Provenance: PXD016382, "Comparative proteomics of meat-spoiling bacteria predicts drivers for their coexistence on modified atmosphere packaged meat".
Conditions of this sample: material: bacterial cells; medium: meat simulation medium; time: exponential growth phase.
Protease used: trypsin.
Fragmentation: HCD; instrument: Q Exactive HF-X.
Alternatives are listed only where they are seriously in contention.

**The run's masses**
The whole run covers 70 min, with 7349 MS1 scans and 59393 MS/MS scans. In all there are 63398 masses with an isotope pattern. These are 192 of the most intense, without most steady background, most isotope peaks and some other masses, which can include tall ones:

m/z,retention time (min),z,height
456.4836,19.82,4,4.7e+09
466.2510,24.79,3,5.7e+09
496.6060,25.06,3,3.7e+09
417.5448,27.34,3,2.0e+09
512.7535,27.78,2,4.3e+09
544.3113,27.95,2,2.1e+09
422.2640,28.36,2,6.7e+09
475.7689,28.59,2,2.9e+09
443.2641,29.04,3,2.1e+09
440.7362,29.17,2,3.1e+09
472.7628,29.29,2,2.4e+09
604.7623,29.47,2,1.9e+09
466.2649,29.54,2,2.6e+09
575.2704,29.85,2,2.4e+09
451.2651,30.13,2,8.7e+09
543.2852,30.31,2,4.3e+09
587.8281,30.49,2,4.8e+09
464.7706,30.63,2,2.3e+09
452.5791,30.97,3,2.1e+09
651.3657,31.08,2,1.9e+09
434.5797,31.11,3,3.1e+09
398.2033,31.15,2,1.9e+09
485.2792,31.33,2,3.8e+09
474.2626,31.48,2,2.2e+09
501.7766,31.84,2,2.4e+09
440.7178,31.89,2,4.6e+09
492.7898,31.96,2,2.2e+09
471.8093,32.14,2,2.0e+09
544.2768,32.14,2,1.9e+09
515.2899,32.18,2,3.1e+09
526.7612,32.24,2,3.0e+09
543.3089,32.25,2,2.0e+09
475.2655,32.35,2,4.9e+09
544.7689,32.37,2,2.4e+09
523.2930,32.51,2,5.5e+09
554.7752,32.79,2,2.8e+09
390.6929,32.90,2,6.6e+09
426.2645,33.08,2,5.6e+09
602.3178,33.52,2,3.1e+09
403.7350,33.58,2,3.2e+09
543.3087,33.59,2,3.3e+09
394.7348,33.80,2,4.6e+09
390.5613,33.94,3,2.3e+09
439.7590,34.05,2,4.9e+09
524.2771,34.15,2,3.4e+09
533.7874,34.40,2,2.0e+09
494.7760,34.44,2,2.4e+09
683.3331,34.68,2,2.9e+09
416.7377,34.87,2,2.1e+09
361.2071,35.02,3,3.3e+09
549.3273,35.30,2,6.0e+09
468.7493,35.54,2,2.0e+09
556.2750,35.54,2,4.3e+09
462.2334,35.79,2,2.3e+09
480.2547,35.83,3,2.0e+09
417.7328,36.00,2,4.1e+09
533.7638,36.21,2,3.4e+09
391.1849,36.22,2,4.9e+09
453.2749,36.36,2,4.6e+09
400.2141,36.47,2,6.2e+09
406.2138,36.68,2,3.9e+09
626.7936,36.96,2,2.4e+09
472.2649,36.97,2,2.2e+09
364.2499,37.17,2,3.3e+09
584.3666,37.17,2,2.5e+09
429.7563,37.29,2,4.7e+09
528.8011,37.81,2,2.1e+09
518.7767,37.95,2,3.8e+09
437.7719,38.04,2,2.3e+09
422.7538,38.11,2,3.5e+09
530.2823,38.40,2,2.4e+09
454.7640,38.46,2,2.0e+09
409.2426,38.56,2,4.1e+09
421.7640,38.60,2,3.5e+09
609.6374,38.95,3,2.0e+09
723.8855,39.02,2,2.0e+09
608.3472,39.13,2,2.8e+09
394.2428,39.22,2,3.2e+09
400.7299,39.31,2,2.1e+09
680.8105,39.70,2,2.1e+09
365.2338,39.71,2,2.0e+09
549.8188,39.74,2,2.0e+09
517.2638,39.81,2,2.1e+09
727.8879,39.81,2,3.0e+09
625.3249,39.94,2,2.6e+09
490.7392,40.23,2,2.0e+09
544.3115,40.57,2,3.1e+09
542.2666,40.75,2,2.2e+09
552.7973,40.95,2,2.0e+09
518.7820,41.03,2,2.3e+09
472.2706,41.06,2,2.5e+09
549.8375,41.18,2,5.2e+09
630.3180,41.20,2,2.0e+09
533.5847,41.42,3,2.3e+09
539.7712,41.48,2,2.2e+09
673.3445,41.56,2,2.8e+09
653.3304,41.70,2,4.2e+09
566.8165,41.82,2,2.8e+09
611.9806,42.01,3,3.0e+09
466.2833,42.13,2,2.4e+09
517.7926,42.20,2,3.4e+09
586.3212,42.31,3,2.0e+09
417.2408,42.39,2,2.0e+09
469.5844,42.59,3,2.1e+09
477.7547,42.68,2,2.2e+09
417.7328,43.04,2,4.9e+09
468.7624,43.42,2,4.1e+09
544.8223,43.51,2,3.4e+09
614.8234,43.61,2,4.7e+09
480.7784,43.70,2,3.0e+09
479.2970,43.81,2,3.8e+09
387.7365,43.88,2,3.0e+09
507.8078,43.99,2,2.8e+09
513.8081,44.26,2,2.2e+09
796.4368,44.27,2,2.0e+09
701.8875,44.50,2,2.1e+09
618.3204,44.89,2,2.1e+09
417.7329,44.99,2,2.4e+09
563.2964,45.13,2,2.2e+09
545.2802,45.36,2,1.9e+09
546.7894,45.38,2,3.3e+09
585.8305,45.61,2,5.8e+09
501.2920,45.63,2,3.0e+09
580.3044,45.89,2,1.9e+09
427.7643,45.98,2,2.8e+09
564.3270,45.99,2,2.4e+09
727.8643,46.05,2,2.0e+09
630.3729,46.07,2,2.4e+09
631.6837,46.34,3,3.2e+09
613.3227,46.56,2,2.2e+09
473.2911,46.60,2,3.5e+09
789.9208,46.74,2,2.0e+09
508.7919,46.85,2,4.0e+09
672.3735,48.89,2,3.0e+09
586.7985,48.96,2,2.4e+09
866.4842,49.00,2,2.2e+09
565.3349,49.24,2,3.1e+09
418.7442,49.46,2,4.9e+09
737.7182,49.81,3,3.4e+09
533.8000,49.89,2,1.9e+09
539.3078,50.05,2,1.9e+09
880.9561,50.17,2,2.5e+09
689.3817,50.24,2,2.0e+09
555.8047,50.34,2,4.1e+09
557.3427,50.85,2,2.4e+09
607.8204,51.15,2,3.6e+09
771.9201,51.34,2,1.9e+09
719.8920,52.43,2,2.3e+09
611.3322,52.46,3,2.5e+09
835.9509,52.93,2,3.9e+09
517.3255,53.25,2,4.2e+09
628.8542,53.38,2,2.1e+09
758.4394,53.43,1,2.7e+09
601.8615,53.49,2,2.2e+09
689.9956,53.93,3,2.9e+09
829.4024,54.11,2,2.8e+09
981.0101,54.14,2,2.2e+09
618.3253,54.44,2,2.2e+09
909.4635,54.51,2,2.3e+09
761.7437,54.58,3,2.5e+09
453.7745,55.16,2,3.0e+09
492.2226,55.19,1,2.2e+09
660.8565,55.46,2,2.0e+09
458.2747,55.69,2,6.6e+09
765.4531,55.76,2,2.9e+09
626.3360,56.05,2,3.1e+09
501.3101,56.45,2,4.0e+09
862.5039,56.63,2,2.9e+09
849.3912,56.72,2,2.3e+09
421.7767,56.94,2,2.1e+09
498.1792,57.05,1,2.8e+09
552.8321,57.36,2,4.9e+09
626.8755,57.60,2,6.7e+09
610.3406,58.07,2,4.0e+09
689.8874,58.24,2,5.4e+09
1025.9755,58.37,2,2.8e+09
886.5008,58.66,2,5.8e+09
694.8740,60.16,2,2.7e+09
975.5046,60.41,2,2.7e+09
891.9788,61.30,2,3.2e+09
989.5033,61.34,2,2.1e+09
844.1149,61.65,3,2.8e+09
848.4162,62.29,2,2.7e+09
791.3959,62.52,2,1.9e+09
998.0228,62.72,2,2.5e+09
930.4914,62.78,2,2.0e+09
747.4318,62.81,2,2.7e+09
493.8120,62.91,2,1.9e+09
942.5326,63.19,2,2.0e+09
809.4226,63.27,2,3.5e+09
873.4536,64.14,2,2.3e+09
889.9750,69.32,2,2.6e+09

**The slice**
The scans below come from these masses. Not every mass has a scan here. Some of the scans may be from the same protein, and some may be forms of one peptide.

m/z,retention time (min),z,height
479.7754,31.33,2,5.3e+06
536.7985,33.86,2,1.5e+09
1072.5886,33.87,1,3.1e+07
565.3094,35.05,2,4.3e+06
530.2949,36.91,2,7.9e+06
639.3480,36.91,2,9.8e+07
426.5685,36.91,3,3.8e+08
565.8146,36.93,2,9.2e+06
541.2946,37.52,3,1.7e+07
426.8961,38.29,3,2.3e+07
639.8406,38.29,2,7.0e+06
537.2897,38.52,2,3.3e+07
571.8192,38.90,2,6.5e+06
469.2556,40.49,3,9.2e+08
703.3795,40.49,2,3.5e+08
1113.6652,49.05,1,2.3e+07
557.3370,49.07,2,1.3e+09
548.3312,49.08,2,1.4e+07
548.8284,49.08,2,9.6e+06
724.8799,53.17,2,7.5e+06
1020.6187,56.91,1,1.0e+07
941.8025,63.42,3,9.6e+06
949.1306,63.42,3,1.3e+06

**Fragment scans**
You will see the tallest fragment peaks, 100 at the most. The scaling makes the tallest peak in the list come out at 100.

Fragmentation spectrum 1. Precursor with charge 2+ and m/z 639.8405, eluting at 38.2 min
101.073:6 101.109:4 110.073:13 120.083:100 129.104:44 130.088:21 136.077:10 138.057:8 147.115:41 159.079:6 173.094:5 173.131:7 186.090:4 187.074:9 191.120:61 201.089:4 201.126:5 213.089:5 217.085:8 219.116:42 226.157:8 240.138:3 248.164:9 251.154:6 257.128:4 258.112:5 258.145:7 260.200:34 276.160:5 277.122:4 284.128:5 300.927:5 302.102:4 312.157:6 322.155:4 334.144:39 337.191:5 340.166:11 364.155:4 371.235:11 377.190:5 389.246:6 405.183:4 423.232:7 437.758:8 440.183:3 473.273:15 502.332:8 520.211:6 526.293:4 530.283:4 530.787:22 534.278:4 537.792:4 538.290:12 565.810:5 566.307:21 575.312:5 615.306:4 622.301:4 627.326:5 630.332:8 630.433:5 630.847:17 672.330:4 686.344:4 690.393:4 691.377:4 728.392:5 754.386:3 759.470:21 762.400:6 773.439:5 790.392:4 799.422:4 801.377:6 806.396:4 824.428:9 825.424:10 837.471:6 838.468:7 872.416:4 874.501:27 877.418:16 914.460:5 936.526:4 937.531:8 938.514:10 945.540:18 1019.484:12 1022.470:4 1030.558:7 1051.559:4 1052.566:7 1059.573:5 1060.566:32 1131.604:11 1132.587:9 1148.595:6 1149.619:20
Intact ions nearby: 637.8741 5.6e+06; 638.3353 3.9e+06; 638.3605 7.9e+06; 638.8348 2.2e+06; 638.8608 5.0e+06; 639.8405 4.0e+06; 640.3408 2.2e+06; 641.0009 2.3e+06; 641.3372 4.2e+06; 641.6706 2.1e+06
What each peak is:
147.115 → y1 +K
260.200 → y2 +I
389.246 → y3 +E
502.332 → y4 +L
630.433 → y5 +K
759.470 → y6 +E
874.501 → y7 +N[Deamidated]
437.758 → y7 2+
945.540 → y8 +A
473.273 → y8 2+
1060.566 → y9 +D
530.787 → y9 2+
1131.604 → y10 +A
566.307 → y10 2+
219.116 → b2 +FA
334.144 → b3 +D
405.183 → b4 +A
520.211 → b5 +N[Deamidated]
1019.484 → b9
129.104 → y1-H2O
130.088 → y1-NH3
371.235 → y3-H2O
191.120 → a2
377.190 → a4
159.079 → internal AD-CO
187.074 → internal AD
258.112 → internal ADA
302.102 → internal DAN[Deamidated]
101.109 → imm K
120.083 → imm F
Leading candidate: FADAN[Deamidated]EKLEIK
Match probability: 0.99

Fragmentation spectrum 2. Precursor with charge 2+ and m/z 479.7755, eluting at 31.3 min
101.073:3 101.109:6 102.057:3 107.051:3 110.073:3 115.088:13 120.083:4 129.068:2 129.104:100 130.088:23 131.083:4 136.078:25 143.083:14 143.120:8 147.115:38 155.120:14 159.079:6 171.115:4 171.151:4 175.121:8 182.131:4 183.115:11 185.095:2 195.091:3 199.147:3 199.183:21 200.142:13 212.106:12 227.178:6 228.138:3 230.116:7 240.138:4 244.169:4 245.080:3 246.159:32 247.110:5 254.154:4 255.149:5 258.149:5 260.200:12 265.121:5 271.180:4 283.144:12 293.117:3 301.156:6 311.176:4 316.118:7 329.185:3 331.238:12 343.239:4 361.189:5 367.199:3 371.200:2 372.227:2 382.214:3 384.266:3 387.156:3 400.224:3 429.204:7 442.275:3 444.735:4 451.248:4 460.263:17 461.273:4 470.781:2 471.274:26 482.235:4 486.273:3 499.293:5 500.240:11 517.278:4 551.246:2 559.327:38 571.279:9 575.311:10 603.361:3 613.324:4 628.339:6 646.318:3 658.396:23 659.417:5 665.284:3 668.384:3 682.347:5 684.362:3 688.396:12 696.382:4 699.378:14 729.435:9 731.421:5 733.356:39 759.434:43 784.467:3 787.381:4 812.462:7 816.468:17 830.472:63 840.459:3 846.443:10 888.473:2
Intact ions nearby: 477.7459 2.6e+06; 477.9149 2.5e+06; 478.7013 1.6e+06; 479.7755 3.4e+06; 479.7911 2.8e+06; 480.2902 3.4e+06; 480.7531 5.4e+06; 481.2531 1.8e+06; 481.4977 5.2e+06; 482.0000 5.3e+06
What each peak is:
175.121 → y1 +R
246.159 → y2 +A
361.189 → y3 +D
559.327 → y5 +VV
658.396 → y6 +V
729.435 → y7 +A
816.468 → y8 +S
143.083 → b2 +AA
230.116 → b3 +S
301.156 → b4 +A
400.224 → b5 +V
499.293 → b6 +V
212.106 → b3-H2O
283.144 → b4-H2O
382.214 → b5-H2O
115.088 → a2
372.227 → a5
240.138 → internal SAV-H2O
258.149 → internal SAV
329.185 → internal ASAV
Leading candidate: AASAVVVDAR
Match probability: 0.99

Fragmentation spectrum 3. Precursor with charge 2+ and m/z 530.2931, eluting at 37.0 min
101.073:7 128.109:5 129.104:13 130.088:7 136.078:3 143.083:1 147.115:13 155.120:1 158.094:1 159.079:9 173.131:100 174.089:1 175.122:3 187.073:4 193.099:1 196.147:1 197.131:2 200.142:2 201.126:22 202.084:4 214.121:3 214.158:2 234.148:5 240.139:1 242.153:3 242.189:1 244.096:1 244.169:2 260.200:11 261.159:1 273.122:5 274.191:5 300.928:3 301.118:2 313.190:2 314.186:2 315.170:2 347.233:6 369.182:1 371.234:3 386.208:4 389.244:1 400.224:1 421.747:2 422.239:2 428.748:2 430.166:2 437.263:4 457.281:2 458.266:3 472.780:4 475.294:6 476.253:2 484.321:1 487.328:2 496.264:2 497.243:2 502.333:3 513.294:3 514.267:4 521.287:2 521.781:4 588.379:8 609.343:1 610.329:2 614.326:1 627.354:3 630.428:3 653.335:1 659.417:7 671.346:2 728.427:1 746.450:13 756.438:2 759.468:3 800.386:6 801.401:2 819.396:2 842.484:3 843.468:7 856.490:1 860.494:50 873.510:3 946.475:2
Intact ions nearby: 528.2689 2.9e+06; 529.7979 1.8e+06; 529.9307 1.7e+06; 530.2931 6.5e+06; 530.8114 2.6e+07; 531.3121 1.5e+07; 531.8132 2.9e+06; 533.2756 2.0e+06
Against scan 1, the neutral mass is about 219.09 Da lighter. The peaks in common include that scan's y1, y2, y3, y4, y5 and y6. Moved by the same mass: scan 1's b5 to 301.118 (b3 here), b9 to 800.386 (b7 here).
What each peak is:
147.115 → y1 +K
260.200 → y2 +I
389.244 → y3 +E
502.333 → y4 +L
630.428 → y5 +K
759.468 → y6 +E
873.510 → y7 +N
437.263 → y7 2+
472.780 → y8 2+ +A
187.073 → b2 +DA
301.118 → b3 +N
430.166 → b4 +E
671.346 → b6 +KL
800.386 → b7 +E
129.104 → y1-H2O
130.088 → y1-NH3
242.189 → y2-H2O
371.234 → y3-H2O
484.321 → y4-H2O
856.490 → y7-NH3
428.748 → y7-NH3 2+
653.335 → b6-H2O
159.079 → a2
273.122 → a3
521.287 → parent-H2O 2+
521.781 → parent-NH3 2+
Leading candidate: DANEKLEIK
Match probability: 0.99

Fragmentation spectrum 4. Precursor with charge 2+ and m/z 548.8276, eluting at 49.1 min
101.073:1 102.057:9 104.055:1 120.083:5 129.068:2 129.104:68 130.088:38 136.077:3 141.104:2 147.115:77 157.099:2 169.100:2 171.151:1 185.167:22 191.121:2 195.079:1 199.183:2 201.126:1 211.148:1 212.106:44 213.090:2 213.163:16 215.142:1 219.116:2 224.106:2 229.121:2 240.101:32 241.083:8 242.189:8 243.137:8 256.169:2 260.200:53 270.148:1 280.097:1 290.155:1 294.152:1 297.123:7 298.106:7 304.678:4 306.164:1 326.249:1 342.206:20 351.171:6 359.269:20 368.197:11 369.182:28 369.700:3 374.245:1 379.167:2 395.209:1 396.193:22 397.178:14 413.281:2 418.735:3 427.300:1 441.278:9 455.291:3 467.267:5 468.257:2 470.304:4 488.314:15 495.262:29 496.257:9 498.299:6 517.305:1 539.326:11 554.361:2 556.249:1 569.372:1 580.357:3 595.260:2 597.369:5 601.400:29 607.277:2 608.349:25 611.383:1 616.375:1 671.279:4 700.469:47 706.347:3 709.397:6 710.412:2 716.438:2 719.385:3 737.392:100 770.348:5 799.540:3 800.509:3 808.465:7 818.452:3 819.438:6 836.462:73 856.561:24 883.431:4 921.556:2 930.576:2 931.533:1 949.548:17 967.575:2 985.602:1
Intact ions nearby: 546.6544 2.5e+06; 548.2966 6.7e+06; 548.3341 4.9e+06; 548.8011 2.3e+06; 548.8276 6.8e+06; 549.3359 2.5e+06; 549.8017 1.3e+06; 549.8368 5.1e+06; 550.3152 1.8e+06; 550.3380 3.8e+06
What each peak is:
147.115 → y1 +K
260.200 → y2 +I
359.269 → y3 +V
488.314 → y4 +E
601.400 → y5 +L
700.469 → y6 +V
799.540 → y7 +V
856.561 → y8 +G
985.602 → y9 +E
241.083 → b2 +[Gln->pyro-Glu]-QE
298.106 → b3 +G
397.178 → b4 +V
129.104 → y1-H2O
130.088 → y1-NH3
242.189 → y2-H2O
470.304 → y4-H2O
280.097 → b3-H2O
379.167 → b4-H2O
819.438 → b8-H2O
213.090 → a2
369.182 → a4
256.169 → internal GVV
342.206 → internal VLE
441.278 → internal VVLE
455.291 → internal LEVI
101.073 → imm Q
102.057 → imm E
Leading candidate: [Gln->pyro-Glu]-QEGVVLEVIK
Match probability: 0.90
Looks chimeric with: VLIVDDFM[Oxidation]K [z=2] - b2 213.163, y2 294.152, b3 326.249, y4 556.249, y5 671.279, y6 770.348, y7 883.431

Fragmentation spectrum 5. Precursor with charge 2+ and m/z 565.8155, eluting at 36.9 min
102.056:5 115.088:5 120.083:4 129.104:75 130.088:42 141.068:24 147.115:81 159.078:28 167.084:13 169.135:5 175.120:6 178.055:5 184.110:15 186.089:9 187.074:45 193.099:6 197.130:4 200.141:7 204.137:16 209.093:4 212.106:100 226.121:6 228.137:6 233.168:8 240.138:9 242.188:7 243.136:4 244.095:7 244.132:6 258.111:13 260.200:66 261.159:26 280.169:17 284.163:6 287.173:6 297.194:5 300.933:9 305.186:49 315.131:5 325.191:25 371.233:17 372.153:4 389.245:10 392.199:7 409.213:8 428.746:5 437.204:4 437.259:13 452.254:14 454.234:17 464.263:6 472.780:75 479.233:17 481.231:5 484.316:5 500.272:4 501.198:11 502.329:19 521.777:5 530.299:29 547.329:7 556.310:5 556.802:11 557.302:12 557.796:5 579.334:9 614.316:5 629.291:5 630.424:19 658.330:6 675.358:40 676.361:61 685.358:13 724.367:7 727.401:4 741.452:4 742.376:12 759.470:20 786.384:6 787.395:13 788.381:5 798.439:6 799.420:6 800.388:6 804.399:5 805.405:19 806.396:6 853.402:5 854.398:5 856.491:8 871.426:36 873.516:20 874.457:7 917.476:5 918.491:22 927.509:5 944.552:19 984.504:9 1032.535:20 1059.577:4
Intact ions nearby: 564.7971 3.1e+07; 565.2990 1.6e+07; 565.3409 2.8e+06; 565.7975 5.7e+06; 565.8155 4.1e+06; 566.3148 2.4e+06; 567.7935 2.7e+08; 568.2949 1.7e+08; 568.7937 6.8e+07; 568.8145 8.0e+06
Relative to scan 3, the neutral mass is about 71.04 Da heavier. The two peak together, so the shorter may have broken off the longer in the ion source. Recurring here: that scan's y2, y3, y4, y5, y6, y7, y7 2+ and y8 2+. Moved by the same mass: scan 3's b2 to 258.111 (b3 here), b3 to 372.153 (b4 here), b4 to 501.198 (b5 here), b6 to 742.376 (b7 here), b7 to 871.426 (b8 here).
What each peak is:
147.115 → y1 +K
260.200 → y2 +I
389.245 → y3 +E
502.329 → y4 +L
630.424 → y5 +K
759.470 → y6 +E
873.516 → y7 +N
437.259 → y7 2+
944.552 → y8 +A
472.780 → y8 2+
1059.577 → y9 +D
530.299 → y9 2+
187.074 → b2 +AD
258.111 → b3 +A
372.153 → b4 +N
501.198 → b5 +E
629.291 → b6 +K
742.376 → b7 +L
871.426 → b8 +E
984.504 → b9 +I
129.104 → y1-H2O
130.088 → y1-NH3
242.188 → y2-H2O
371.233 → y3-H2O
484.316 → y4-H2O
741.452 → y6-H2O
856.491 → y7-NH3
428.746 → y7-NH3 2+
464.263 → y8-NH3 2+
521.777 → y9-NH3 2+
724.367 → b7-H2O
853.402 → b8-H2O
854.398 → b8-NH3
159.078 → a2
556.802 → parent-H2O 2+
557.302 → parent-NH3 2+
186.089 → internal AN
243.136 → internal LE
244.095 → internal NE
315.131 → internal ANE
102.056 → imm E
Leading candidate: ADANEKLEIK
Match probability: 0.99

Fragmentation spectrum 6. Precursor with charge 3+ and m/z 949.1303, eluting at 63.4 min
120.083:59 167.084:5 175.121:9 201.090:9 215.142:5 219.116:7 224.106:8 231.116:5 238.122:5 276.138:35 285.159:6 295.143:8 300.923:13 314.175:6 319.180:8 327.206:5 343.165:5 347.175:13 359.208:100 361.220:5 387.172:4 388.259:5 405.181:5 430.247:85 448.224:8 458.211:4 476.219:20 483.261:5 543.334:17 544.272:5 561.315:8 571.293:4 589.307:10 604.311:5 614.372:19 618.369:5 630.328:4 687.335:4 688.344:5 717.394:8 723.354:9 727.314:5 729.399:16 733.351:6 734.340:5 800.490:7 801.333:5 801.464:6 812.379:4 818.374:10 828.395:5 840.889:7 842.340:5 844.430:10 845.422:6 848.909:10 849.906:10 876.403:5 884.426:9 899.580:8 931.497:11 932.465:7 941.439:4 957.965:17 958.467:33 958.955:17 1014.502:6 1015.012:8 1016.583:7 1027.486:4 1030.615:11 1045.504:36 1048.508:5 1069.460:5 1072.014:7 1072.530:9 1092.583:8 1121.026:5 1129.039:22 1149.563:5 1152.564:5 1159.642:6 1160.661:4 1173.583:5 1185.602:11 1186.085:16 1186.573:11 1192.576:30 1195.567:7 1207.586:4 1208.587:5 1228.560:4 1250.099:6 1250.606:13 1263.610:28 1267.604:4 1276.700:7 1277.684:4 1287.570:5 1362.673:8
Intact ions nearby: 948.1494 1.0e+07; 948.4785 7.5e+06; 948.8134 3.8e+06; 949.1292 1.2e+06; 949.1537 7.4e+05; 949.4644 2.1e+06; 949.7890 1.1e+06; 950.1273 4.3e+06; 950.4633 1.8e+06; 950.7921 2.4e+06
What each peak is: none made
Leading candidate: no peptide assigned

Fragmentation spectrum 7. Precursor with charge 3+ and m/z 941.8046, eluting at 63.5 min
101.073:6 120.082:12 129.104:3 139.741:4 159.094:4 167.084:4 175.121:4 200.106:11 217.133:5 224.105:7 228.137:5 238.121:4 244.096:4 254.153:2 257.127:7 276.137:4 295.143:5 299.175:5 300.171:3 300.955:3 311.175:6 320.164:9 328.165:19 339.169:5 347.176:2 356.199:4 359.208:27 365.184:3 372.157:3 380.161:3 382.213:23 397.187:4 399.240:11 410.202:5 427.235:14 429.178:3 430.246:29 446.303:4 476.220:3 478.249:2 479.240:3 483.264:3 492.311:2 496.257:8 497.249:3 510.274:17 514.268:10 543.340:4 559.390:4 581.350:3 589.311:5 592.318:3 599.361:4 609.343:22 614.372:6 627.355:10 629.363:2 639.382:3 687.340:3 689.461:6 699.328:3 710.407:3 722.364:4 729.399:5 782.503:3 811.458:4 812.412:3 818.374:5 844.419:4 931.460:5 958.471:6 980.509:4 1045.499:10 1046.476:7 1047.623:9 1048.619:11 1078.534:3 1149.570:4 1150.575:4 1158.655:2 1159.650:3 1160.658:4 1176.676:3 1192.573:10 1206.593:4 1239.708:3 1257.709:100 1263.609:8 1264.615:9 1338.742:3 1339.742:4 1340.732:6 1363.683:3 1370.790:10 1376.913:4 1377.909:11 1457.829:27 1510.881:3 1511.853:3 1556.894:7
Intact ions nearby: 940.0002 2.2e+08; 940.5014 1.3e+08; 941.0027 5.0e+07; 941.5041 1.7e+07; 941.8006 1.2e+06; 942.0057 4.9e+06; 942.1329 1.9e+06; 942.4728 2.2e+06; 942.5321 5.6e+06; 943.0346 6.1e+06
What each peak is:
175.121 → y1 +R
359.208 → y3 +PS
430.246 → y4 +A
614.372 → y6 +AI
729.399 → y7 +D
844.419 → y8 +D
958.471 → y9 +N
1045.499 → y10 +S
1192.573 → y11 +F
1263.609 → y12 +A
276.137 → b3 +AGF
347.176 → b4 +A
476.220 → b5 +E
818.374 → b8 +LND
931.460 → b9 +I
1078.534 → b10 +F
1149.570 → b11 +A
1206.593 → b12 +G
299.175 → y6-NH3 2+
356.199 → y7-H2O 2+
101.073 → a2
120.082 → imm F
1150.575 → b11 isotope
1264.615 → y12 isotope
Leading candidate: AGFAELNDIFAGPSAVAFSNDDAIAPSR
Match probability: 0.99

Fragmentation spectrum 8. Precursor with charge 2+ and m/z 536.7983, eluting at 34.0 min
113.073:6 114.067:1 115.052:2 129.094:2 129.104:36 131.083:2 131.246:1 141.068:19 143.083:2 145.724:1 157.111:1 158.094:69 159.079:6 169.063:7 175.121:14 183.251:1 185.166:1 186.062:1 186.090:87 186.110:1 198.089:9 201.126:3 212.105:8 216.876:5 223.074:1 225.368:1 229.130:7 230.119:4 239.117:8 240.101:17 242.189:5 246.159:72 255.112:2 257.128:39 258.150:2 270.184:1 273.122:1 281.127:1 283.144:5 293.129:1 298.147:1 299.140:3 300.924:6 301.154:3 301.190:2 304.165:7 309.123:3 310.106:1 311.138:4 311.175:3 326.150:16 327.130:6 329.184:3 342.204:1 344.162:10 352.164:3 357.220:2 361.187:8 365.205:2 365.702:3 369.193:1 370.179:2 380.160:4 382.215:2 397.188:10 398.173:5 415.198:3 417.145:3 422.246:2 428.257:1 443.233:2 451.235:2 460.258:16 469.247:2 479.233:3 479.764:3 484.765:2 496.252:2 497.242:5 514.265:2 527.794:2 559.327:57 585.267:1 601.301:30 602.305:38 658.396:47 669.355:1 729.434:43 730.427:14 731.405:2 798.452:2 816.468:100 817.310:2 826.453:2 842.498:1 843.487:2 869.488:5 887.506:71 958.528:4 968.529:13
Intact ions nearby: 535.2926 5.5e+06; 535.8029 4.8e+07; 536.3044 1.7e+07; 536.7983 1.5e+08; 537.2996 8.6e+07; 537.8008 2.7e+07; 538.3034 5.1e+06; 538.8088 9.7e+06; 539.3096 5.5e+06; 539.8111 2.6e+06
Against scan 2, the neutral mass is about 114.05 Da heavier. The peaks in common include that scan's y1, y2, y3, y5, y6, y7 and y8. Shifted by that mass: scan 2's b2 to 257.128 (b3 here), b3 to 344.162 (b4 here), b4 to 415.198 (b5 here), b5 to 514.265 (b6 here).
What each peak is:
175.121 → y1 +R
246.159 → y2 +A
361.187 → y3 +D
460.258 → y4 +V
559.327 → y5 +V
658.396 → y6 +V
729.434 → y7 +A
816.468 → y8 +S
887.506 → y9 +A
186.090 → b2 +NA
257.128 → b3 +A
344.162 → b4 +S
415.198 → b5 +A
514.265 → b6 +V
157.111 → y1-H2O
443.233 → y4-NH3
798.452 → y8-H2O
869.488 → y9-H2O
169.063 → b2-NH3
239.117 → b3-H2O
240.101 → b3-NH3
326.150 → b4-H2O
327.130 → b4-NH3
397.188 → b5-H2O
398.173 → b5-NH3
497.242 → b6-NH3
158.094 → a2
229.130 → a3
527.794 → parent-H2O 2+
131.083 → internal AS-CO
141.068 → internal AS-H2O
143.083 → internal AA
159.079 → internal AS
212.105 → internal AAS-H2O
230.119 → internal AAS
258.150 → internal SAV
270.184 → internal AVV
301.154 → internal AASA
329.184 → internal ASAV
357.220 → internal SAVV
Leading candidate: NAASAVVVDAR
Match probability: 0.99

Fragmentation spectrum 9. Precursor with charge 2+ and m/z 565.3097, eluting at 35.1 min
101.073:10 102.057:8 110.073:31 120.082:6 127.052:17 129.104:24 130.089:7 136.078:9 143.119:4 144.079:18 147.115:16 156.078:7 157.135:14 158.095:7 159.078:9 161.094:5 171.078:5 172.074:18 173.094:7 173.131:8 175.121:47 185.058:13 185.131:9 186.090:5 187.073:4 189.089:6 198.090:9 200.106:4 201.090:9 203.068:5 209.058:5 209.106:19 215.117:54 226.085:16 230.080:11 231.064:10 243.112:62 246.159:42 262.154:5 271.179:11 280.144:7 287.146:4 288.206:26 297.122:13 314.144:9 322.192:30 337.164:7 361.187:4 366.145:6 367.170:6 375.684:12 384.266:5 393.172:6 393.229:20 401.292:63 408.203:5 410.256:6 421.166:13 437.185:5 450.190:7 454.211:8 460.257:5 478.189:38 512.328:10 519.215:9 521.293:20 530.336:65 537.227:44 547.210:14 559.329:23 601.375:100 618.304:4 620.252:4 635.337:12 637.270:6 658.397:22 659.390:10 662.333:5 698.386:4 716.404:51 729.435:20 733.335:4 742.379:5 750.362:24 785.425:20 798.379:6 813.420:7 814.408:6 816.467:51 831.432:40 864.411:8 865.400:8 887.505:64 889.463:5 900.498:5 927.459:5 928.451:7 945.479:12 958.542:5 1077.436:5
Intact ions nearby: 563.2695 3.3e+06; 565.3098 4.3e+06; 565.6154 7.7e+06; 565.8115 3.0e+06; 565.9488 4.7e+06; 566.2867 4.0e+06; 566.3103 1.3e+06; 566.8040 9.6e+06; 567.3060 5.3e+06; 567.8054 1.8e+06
Compared with scan 8, this peptide measures about 57.02 Da heavier. The peaks in common include scan 8's y2, y3, y4, y5, y6, y7, y8 and y9. Shifted by that mass: scan 8's b2 to 243.112.
What each peak is:
175.121 → y1 +R
246.159 → y2 +A
361.187 → y3 +D
460.257 → y4 +V
559.329 → y5 +V
658.397 → y6 +V
729.435 → y7 +A
816.467 → y8 +S
887.505 → y9 +A
958.542 → y10 +A
172.074 → b1 +[Carbamidomethyl]-N
243.112 → b2 +A
158.095 → y1-NH3
226.085 → b2-NH3
297.122 → b3-NH3
454.211 → b5-H2O
144.079 → a1
215.117 → a2
Leading candidate: [Carbamidomethyl]-NAASAVVVDAR
Match probability: 0.85

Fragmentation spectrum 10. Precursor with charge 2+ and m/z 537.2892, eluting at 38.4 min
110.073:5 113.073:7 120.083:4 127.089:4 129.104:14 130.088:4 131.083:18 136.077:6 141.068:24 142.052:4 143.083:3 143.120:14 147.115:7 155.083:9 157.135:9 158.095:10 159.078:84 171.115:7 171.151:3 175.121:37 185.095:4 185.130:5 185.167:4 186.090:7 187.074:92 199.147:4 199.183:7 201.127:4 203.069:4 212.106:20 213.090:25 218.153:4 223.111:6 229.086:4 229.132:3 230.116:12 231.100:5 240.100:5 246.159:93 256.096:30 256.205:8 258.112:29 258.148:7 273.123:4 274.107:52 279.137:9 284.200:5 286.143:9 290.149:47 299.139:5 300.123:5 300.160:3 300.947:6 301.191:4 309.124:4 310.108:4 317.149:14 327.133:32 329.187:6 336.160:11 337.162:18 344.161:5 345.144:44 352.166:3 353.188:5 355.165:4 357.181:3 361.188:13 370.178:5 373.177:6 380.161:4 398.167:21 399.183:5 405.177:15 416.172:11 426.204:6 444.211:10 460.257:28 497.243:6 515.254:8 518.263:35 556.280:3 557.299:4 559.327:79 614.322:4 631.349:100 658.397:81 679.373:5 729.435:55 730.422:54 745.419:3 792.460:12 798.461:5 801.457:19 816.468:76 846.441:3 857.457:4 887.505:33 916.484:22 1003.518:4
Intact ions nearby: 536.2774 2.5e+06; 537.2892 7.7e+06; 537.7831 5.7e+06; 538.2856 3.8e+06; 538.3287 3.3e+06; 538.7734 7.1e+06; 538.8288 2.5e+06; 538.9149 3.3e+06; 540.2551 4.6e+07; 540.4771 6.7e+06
Against scan 8, this peptide measures about 0.98 Da heavier. Recurring here: scan 8's y2, y3, y4, y5, y6, y7, y8 and y9. Shifted by that mass: scan 8's b2 to 187.074, b3 to 258.112, b4 to 345.144, b6 to 515.254.
What each peak is:
175.121 → y1 +R
246.159 → y2 +A
361.188 → y3 +D
460.257 → y4 +V
559.327 → y5 +V
658.397 → y6 +V
729.435 → y7 +A
816.468 → y8 +S
887.505 → y9 +A
187.074 → b2 +N[Deamidated]A
258.112 → b3 +A
345.144 → b4 +S
515.254 → b6 +AV
614.322 → b7 +V
158.095 → y1-NH3
229.132 → y2-NH3
344.161 → y3-NH3
798.461 → y8-H2O
240.100 → b3-H2O
327.133 → b4-H2O
497.243 → b6-H2O
159.078 → a2
230.116 → a3
317.149 → a4
143.083 → internal AA
143.120 → internal AV-CO
171.115 → internal AV
171.151 → internal VV-CO
199.147 → internal VV
258.148 → internal SAV
286.143 → internal VDA
329.187 → internal ASAV
Leading candidate: N[Deamidated]AASAVVVDAR
Match probability: 0.99

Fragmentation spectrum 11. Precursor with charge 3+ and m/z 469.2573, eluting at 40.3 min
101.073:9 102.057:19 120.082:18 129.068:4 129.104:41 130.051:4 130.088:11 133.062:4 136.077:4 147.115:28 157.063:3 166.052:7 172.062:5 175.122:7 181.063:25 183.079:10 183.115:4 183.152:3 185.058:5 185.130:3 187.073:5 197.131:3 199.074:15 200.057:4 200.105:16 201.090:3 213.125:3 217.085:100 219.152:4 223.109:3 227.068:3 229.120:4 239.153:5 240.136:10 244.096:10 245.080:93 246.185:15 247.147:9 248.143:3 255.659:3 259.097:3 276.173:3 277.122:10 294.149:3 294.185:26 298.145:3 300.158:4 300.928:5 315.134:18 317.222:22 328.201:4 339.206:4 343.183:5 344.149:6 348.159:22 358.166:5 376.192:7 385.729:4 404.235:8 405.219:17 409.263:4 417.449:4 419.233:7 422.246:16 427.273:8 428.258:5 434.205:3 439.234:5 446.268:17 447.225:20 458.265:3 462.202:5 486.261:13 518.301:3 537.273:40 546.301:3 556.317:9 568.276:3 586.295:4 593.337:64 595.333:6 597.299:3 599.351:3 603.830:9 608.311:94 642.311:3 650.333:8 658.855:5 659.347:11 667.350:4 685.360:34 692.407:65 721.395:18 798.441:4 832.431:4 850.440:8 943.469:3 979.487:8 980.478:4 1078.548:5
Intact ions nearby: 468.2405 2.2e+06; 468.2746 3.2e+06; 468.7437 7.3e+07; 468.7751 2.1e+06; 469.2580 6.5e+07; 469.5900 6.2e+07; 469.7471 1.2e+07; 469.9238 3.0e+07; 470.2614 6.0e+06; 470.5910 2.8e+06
What each peak is:
147.115 → y1 +K
294.185 → y2 +F
422.246 → y3 +Q
537.273 → y4 +D
608.311 → y5 +A
721.395 → y6 +I
850.440 → y7 +E
979.487 → y8 +E
1078.548 → y9 +V
603.830 → y10 2+ +K
200.105 → b2 +AQ
328.201 → b3 +K
427.273 → b4 +V
556.317 → b5 +E
685.360 → b6 +E
343.183 → b6 2+
798.441 → b7 +I
129.104 → y1-H2O
130.088 → y1-NH3
276.173 → y2-H2O
404.235 → y3-H2O
405.219 → y3-NH3
832.431 → y7-H2O
658.855 → y11-H2O 2+
659.347 → y11-NH3 2+
183.079 → b2-NH3
409.263 → b4-H2O
667.350 → b6-H2O
300.158 → internal IAD
315.134 → internal ADQ
358.166 → internal VEE
462.202 → internal ADQF
486.261 → internal KVEE
101.073 → imm Q
102.057 → imm E
120.082 → imm F
Leading candidate: AQKVEEIADQFK
Match probability: 0.99
Looks chimeric with: DEVFEAVK [z=2] - b2 245.080, y2 246.185, y3 317.222, b3 344.149, y4 446.268, y5 593.337, y6 692.407

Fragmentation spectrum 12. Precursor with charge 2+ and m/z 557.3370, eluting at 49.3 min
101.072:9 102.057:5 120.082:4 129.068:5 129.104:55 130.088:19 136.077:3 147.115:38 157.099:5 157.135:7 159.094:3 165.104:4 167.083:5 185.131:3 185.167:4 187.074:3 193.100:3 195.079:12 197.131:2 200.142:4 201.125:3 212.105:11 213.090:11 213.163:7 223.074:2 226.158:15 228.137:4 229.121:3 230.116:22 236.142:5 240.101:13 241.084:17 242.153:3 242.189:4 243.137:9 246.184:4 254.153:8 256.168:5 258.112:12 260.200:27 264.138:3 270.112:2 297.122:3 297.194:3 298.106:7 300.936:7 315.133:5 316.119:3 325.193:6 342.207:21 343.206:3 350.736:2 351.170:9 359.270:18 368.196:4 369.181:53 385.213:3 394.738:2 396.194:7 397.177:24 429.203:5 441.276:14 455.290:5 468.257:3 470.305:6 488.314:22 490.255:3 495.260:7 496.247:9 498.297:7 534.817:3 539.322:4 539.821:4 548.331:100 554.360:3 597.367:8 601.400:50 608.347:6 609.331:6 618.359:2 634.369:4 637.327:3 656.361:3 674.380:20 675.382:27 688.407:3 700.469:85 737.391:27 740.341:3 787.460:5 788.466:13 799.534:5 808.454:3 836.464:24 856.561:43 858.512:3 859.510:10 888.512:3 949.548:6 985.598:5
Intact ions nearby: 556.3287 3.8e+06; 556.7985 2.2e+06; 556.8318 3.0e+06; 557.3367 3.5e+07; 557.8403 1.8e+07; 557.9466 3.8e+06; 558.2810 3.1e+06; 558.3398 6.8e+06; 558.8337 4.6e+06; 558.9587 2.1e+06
Compared with scan 4, the neutral mass is about 17.02 Da heavier. Recurring here: that scan's y2, y3, y4, y5, y6, y7, y8 and y9. Moved by the same mass: scan 4's b3 to 315.133.
What each peak is:
147.115 → y1 +K
260.200 → y2 +I
359.270 → y3 +V
488.314 → y4 +E
601.400 → y5 +L
700.469 → y6 +V
350.736 → y6 2+
799.534 → y7 +V
856.561 → y8 +G
985.598 → y9 +E
258.112 → b2 +QE
315.133 → b3 +G
129.104 → y1-H2O
130.088 → y1-NH3
242.189 → y2-H2O
470.305 → y4-H2O
240.101 → b2-H2O
241.084 → b2-NH3
297.122 → b3-H2O
298.106 → b3-NH3
396.194 → b4-H2O
397.177 → b4-NH3
495.260 → b5-H2O
496.247 → b5-NH3
608.347 → b6-H2O
609.331 → b6-NH3
737.391 → b7-H2O
836.464 → b8-H2O
949.548 → b9-H2O
101.072 → a1
230.116 → a2
548.331 → parent-H2O 2+
157.099 → internal GV
185.167 → internal VL-CO
187.074 → internal EG
201.125 → internal EV-CO
213.163 → internal VL
229.121 → internal EV
243.137 → internal LE
256.168 → internal GVV
342.207 → internal VLE
385.213 → internal EGVV
441.276 → internal VVLE
455.290 → internal LEVI
102.057 → imm E
Leading candidate: QEGVVLEVIK
Match probability: 0.99

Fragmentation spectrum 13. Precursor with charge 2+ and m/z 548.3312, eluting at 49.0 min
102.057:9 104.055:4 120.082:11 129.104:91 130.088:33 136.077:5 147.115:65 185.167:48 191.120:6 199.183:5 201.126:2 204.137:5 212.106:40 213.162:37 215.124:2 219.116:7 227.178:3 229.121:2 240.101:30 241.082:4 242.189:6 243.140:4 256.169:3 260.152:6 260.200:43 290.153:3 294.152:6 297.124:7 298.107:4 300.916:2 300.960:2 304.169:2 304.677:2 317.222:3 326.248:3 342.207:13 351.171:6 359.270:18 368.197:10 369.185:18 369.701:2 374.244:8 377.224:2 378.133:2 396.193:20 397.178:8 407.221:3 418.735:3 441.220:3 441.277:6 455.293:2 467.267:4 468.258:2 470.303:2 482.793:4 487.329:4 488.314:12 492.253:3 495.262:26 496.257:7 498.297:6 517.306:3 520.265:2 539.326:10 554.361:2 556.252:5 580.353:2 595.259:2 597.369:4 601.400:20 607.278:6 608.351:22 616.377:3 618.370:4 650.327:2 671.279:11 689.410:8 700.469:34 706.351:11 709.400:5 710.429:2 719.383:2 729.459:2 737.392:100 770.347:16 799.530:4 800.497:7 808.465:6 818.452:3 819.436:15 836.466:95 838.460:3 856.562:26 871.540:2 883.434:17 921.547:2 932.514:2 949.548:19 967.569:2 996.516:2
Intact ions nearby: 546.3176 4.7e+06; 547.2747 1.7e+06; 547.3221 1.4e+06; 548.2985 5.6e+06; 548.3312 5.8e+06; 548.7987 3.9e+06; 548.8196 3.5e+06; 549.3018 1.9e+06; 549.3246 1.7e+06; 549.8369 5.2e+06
Compared with scan 12, the neutral mass is about 18.01 Da lighter. Recurring here: scan 12's y1, y2, y3, y4, y5, y6 and y8. Shifted by that mass: that scan's b2 to 240.101, b3 to 297.124.
What each peak is:
147.115 → y1 +K
260.200 → y2 +I
359.270 → y3 +V
488.314 → y4 +E
601.400 → y5 +L
700.469 → y6 +V
856.562 → y8 +GV
240.101 → b2 +QE[Dehydrated]
297.124 → b3 +G
396.193 → b4 +V
495.262 → b5 +V
608.351 → b6 +L
737.392 → b7 +E
836.466 → b8 +V
949.548 → b9 +I
129.104 → y1-H2O
130.088 → y1-NH3
242.189 → y2-H2O
470.303 → y4-H2O
719.383 → b7-H2O
818.452 → b8-H2O
819.436 → b8-NH3
932.514 → b9-NH3
212.106 → a2
368.197 → a4
467.267 → a5
580.353 → a6
709.400 → a7
808.465 → a8
921.547 → a9
539.326 → parent-H2O 2+
185.167 → internal VL-CO
201.126 → internal EV-CO
213.162 → internal VL
229.121 → internal EV
256.169 → internal GVV
342.207 → internal VLE
441.277 → internal VVLE
455.293 → internal LEVI
102.057 → imm E
Leading candidate: QE[Dehydrated]GVVLEVIK
Match probability: 0.85

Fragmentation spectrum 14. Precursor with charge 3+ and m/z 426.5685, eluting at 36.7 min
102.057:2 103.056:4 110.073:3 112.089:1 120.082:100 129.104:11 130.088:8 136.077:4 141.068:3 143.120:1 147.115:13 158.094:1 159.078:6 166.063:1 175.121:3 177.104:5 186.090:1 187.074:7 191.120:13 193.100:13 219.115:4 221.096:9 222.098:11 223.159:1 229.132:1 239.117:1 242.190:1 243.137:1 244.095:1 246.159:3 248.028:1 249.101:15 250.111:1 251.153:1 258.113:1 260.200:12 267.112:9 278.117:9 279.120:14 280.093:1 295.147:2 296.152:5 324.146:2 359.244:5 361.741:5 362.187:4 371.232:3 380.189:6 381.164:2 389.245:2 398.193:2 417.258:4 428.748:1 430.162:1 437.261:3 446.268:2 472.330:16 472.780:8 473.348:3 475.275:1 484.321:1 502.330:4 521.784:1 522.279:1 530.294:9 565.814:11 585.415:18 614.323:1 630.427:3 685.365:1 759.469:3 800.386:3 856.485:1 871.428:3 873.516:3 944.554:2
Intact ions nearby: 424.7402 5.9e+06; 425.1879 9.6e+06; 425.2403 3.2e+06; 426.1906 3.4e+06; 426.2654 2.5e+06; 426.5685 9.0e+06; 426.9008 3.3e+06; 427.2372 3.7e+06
Relative to scan 1, the neutral mass is about 0.98 Da lighter. Shared peaks include that scan's b2, y1, y2, y3, y4, y5 and y6. Shifted by that mass, divided by the ion's charge: scan 1's y7 to 873.516, y7 2+ to 437.261, y8 to 944.554, y8 2+ to 472.780, y9 2+ to 530.294.
What each peak is:
147.115 → y1 +K
260.200 → y2 +I
389.245 → y3 +E
502.330 → y4 +L
630.427 → y5 +K
759.469 → y6 +E
873.516 → y7 +N
437.261 → y7 2+
944.554 → y8 +A
472.780 → y8 2+
530.294 → y9 2+ +D
565.814 → y10 2+ +A
219.115 → b2 +FA
129.104 → y1-H2O
130.088 → y1-NH3
242.190 → y2-H2O
371.232 → y3-H2O
484.321 → y4-H2O
856.485 → y7-NH3
428.748 → y7-NH3 2+
521.784 → y9-NH3 2+
191.120 → a2
158.094 → internal AN-CO
159.078 → internal AD-CO
186.090 → internal AN
187.074 → internal AD
243.137 → internal LE
244.095 → internal NE
258.113 → internal ADA
430.162 → internal DANE
102.057 → imm E
120.082 → imm F
Leading candidate: FADANEKLEIK
Match probability: 0.99

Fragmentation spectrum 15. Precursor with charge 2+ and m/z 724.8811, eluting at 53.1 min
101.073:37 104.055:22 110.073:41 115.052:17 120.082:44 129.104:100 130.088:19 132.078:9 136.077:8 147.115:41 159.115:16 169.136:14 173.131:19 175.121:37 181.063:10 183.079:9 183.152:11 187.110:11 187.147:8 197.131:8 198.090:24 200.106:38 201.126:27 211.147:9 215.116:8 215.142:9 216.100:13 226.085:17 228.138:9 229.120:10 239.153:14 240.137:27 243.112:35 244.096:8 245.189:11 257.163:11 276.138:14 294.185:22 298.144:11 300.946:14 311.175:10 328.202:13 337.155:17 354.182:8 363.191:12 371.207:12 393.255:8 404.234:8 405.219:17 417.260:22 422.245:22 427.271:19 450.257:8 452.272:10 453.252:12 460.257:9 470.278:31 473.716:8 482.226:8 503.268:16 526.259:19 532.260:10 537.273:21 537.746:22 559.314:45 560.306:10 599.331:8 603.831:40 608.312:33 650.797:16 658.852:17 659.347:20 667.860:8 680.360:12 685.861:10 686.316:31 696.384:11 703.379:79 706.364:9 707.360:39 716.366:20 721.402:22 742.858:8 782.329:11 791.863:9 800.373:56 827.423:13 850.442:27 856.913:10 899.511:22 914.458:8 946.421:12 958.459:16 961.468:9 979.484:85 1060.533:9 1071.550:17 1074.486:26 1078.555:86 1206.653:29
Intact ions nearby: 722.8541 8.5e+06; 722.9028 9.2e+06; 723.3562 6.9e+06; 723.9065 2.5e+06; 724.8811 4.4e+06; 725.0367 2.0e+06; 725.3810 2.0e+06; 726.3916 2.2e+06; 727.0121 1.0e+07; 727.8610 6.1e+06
Compared with scan 11, the neutral mass is about 43.00 Da heavier. Recurring here: scan 11's y3, y4, y5, y6, y7, y8, y9 and y10 2+. Shifted by that mass: scan 11's b3 to 371.207, b4 to 470.278.
What each peak is:
147.115 → y1 +K
294.185 → y2 +F
422.245 → y3 +Q
537.273 → y4 +D
608.312 → y5 +A
721.402 → y6 +I
850.442 → y7 +E
979.484 → y8 +E
1078.555 → y9 +V
1206.653 → y10 +K
603.831 → y10 2+
667.860 → y11 2+ +Q
115.052 → b1 +[Carbamyl]-A
243.112 → b2 +Q
371.207 → b3 +K
470.278 → b4 +V
129.104 → y1-H2O
130.088 → y1-NH3
404.234 → y3-H2O
405.219 → y3-NH3
961.468 → y8-H2O
658.852 → y11-H2O 2+
659.347 → y11-NH3 2+
226.085 → b2-NH3
354.182 → b3-NH3
452.272 → b4-H2O
453.252 → b4-NH3
215.116 → a2
716.366 → parent-NH3 2+
101.073 → imm Q
120.082 → imm F
Leading candidate: [Carbamyl]-AQKVEEIADQFK
Match probability: 0.90

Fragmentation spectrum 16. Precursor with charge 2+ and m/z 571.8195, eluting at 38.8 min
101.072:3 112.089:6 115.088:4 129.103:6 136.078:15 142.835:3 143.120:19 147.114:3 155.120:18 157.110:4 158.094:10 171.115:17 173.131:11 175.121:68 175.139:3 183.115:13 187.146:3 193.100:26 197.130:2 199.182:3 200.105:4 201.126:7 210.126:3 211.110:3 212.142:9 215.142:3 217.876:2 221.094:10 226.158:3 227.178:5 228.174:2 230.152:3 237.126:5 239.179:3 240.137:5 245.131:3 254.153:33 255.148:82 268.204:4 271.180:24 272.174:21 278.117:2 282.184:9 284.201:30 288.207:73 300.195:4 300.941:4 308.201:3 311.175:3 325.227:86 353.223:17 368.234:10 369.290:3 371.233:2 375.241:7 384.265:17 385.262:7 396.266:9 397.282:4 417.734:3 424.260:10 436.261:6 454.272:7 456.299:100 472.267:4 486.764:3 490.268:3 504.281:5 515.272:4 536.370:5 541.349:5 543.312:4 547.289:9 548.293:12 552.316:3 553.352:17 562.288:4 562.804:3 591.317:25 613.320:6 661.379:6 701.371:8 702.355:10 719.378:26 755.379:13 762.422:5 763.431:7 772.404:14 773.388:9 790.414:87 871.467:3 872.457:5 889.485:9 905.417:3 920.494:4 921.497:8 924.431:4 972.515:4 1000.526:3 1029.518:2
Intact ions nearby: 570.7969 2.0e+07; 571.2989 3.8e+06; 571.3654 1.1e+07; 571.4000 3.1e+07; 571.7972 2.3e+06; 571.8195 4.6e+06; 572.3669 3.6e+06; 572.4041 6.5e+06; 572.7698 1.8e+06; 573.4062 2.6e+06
What each peak is:
175.121 → y1 +R
288.207 → y2 +L
504.281 → y4 +TD
591.317 → y5 +S
719.378 → y6 +Q
790.414 → y7 +A
889.485 → y8 +V
972.515 → y9 +T[Dehydrated]
486.764 → y9 2+
543.312 → y10 2+ +L
171.115 → b2 +GL
254.153 → b3 +T[Dehydrated]
353.223 → b4 +V
424.260 → b5 +A
552.316 → b6 +Q
157.110 → y1-H2O
158.094 → y1-NH3
271.180 → y2-NH3
701.371 → y6-H2O
702.355 → y6-NH3
772.404 → y7-H2O
773.388 → y7-NH3
871.467 → y8-H2O
872.457 → y8-NH3
143.120 → a2
226.158 → a3
325.227 → a4
396.266 → a5
101.072 → imm Q
112.089 → imm R-NH3
Leading candidate: GLT[Dehydrated]VAQSTDLR
Match probability: 0.90

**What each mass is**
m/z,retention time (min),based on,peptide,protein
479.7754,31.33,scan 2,AASAVVVDAR,rplJ
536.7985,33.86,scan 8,NAASAVVVDAR,rplJ
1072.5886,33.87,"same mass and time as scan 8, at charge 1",NAASAVVVDAR,rplJ
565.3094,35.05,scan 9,[Carbamidomethyl]-NAASAVVVDAR,rplJ
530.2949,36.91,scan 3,DANEKLEIK,rplJ
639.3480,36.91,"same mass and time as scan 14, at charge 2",FADANEKLEIK,rplJ
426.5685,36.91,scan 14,FADANEKLEIK,rplJ
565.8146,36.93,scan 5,ADANEKLEIK,rplJ
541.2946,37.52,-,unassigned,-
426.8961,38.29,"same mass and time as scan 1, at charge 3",FADAN[Deamidated]EKLEIK,rplJ
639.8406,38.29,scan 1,FADAN[Deamidated]EKLEIK,rplJ
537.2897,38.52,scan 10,N[Deamidated]AASAVVVDAR,rplJ
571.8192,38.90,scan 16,GLT[Dehydrated]VAQSTDLR,rplJ
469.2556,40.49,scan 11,AQKVEEIADQFK,rplJ
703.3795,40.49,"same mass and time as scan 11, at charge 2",AQKVEEIADQFK,rplJ
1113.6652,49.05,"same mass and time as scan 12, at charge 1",QEGVVLEVIK,rplJ
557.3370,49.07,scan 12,QEGVVLEVIK,rplJ
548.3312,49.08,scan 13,QE[Dehydrated]GVVLEVIK,rplJ
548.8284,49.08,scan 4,[Gln->pyro-Glu]-QEGVVLEVIK,rplJ
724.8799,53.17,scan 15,[Carbamyl]-AQKVEEIADQFK,rplJ
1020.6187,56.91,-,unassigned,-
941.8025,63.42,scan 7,AGFAELNDIFAGPSAVAFSNDDAIAPSR,rplJ
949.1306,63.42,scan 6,unassigned,-

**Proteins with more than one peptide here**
- Scans 1, 2, 3, 4, 5, 7, 8, 9, 10, 11, 12, 13, 14, 15 and 16: 9 peptides of Large ribosomal subunit protein uL10 (rplJ, A0A9Q3SWT2). These scans cover residues 10-43, 48-57, 68-95 and 100-110 of its 186 residues.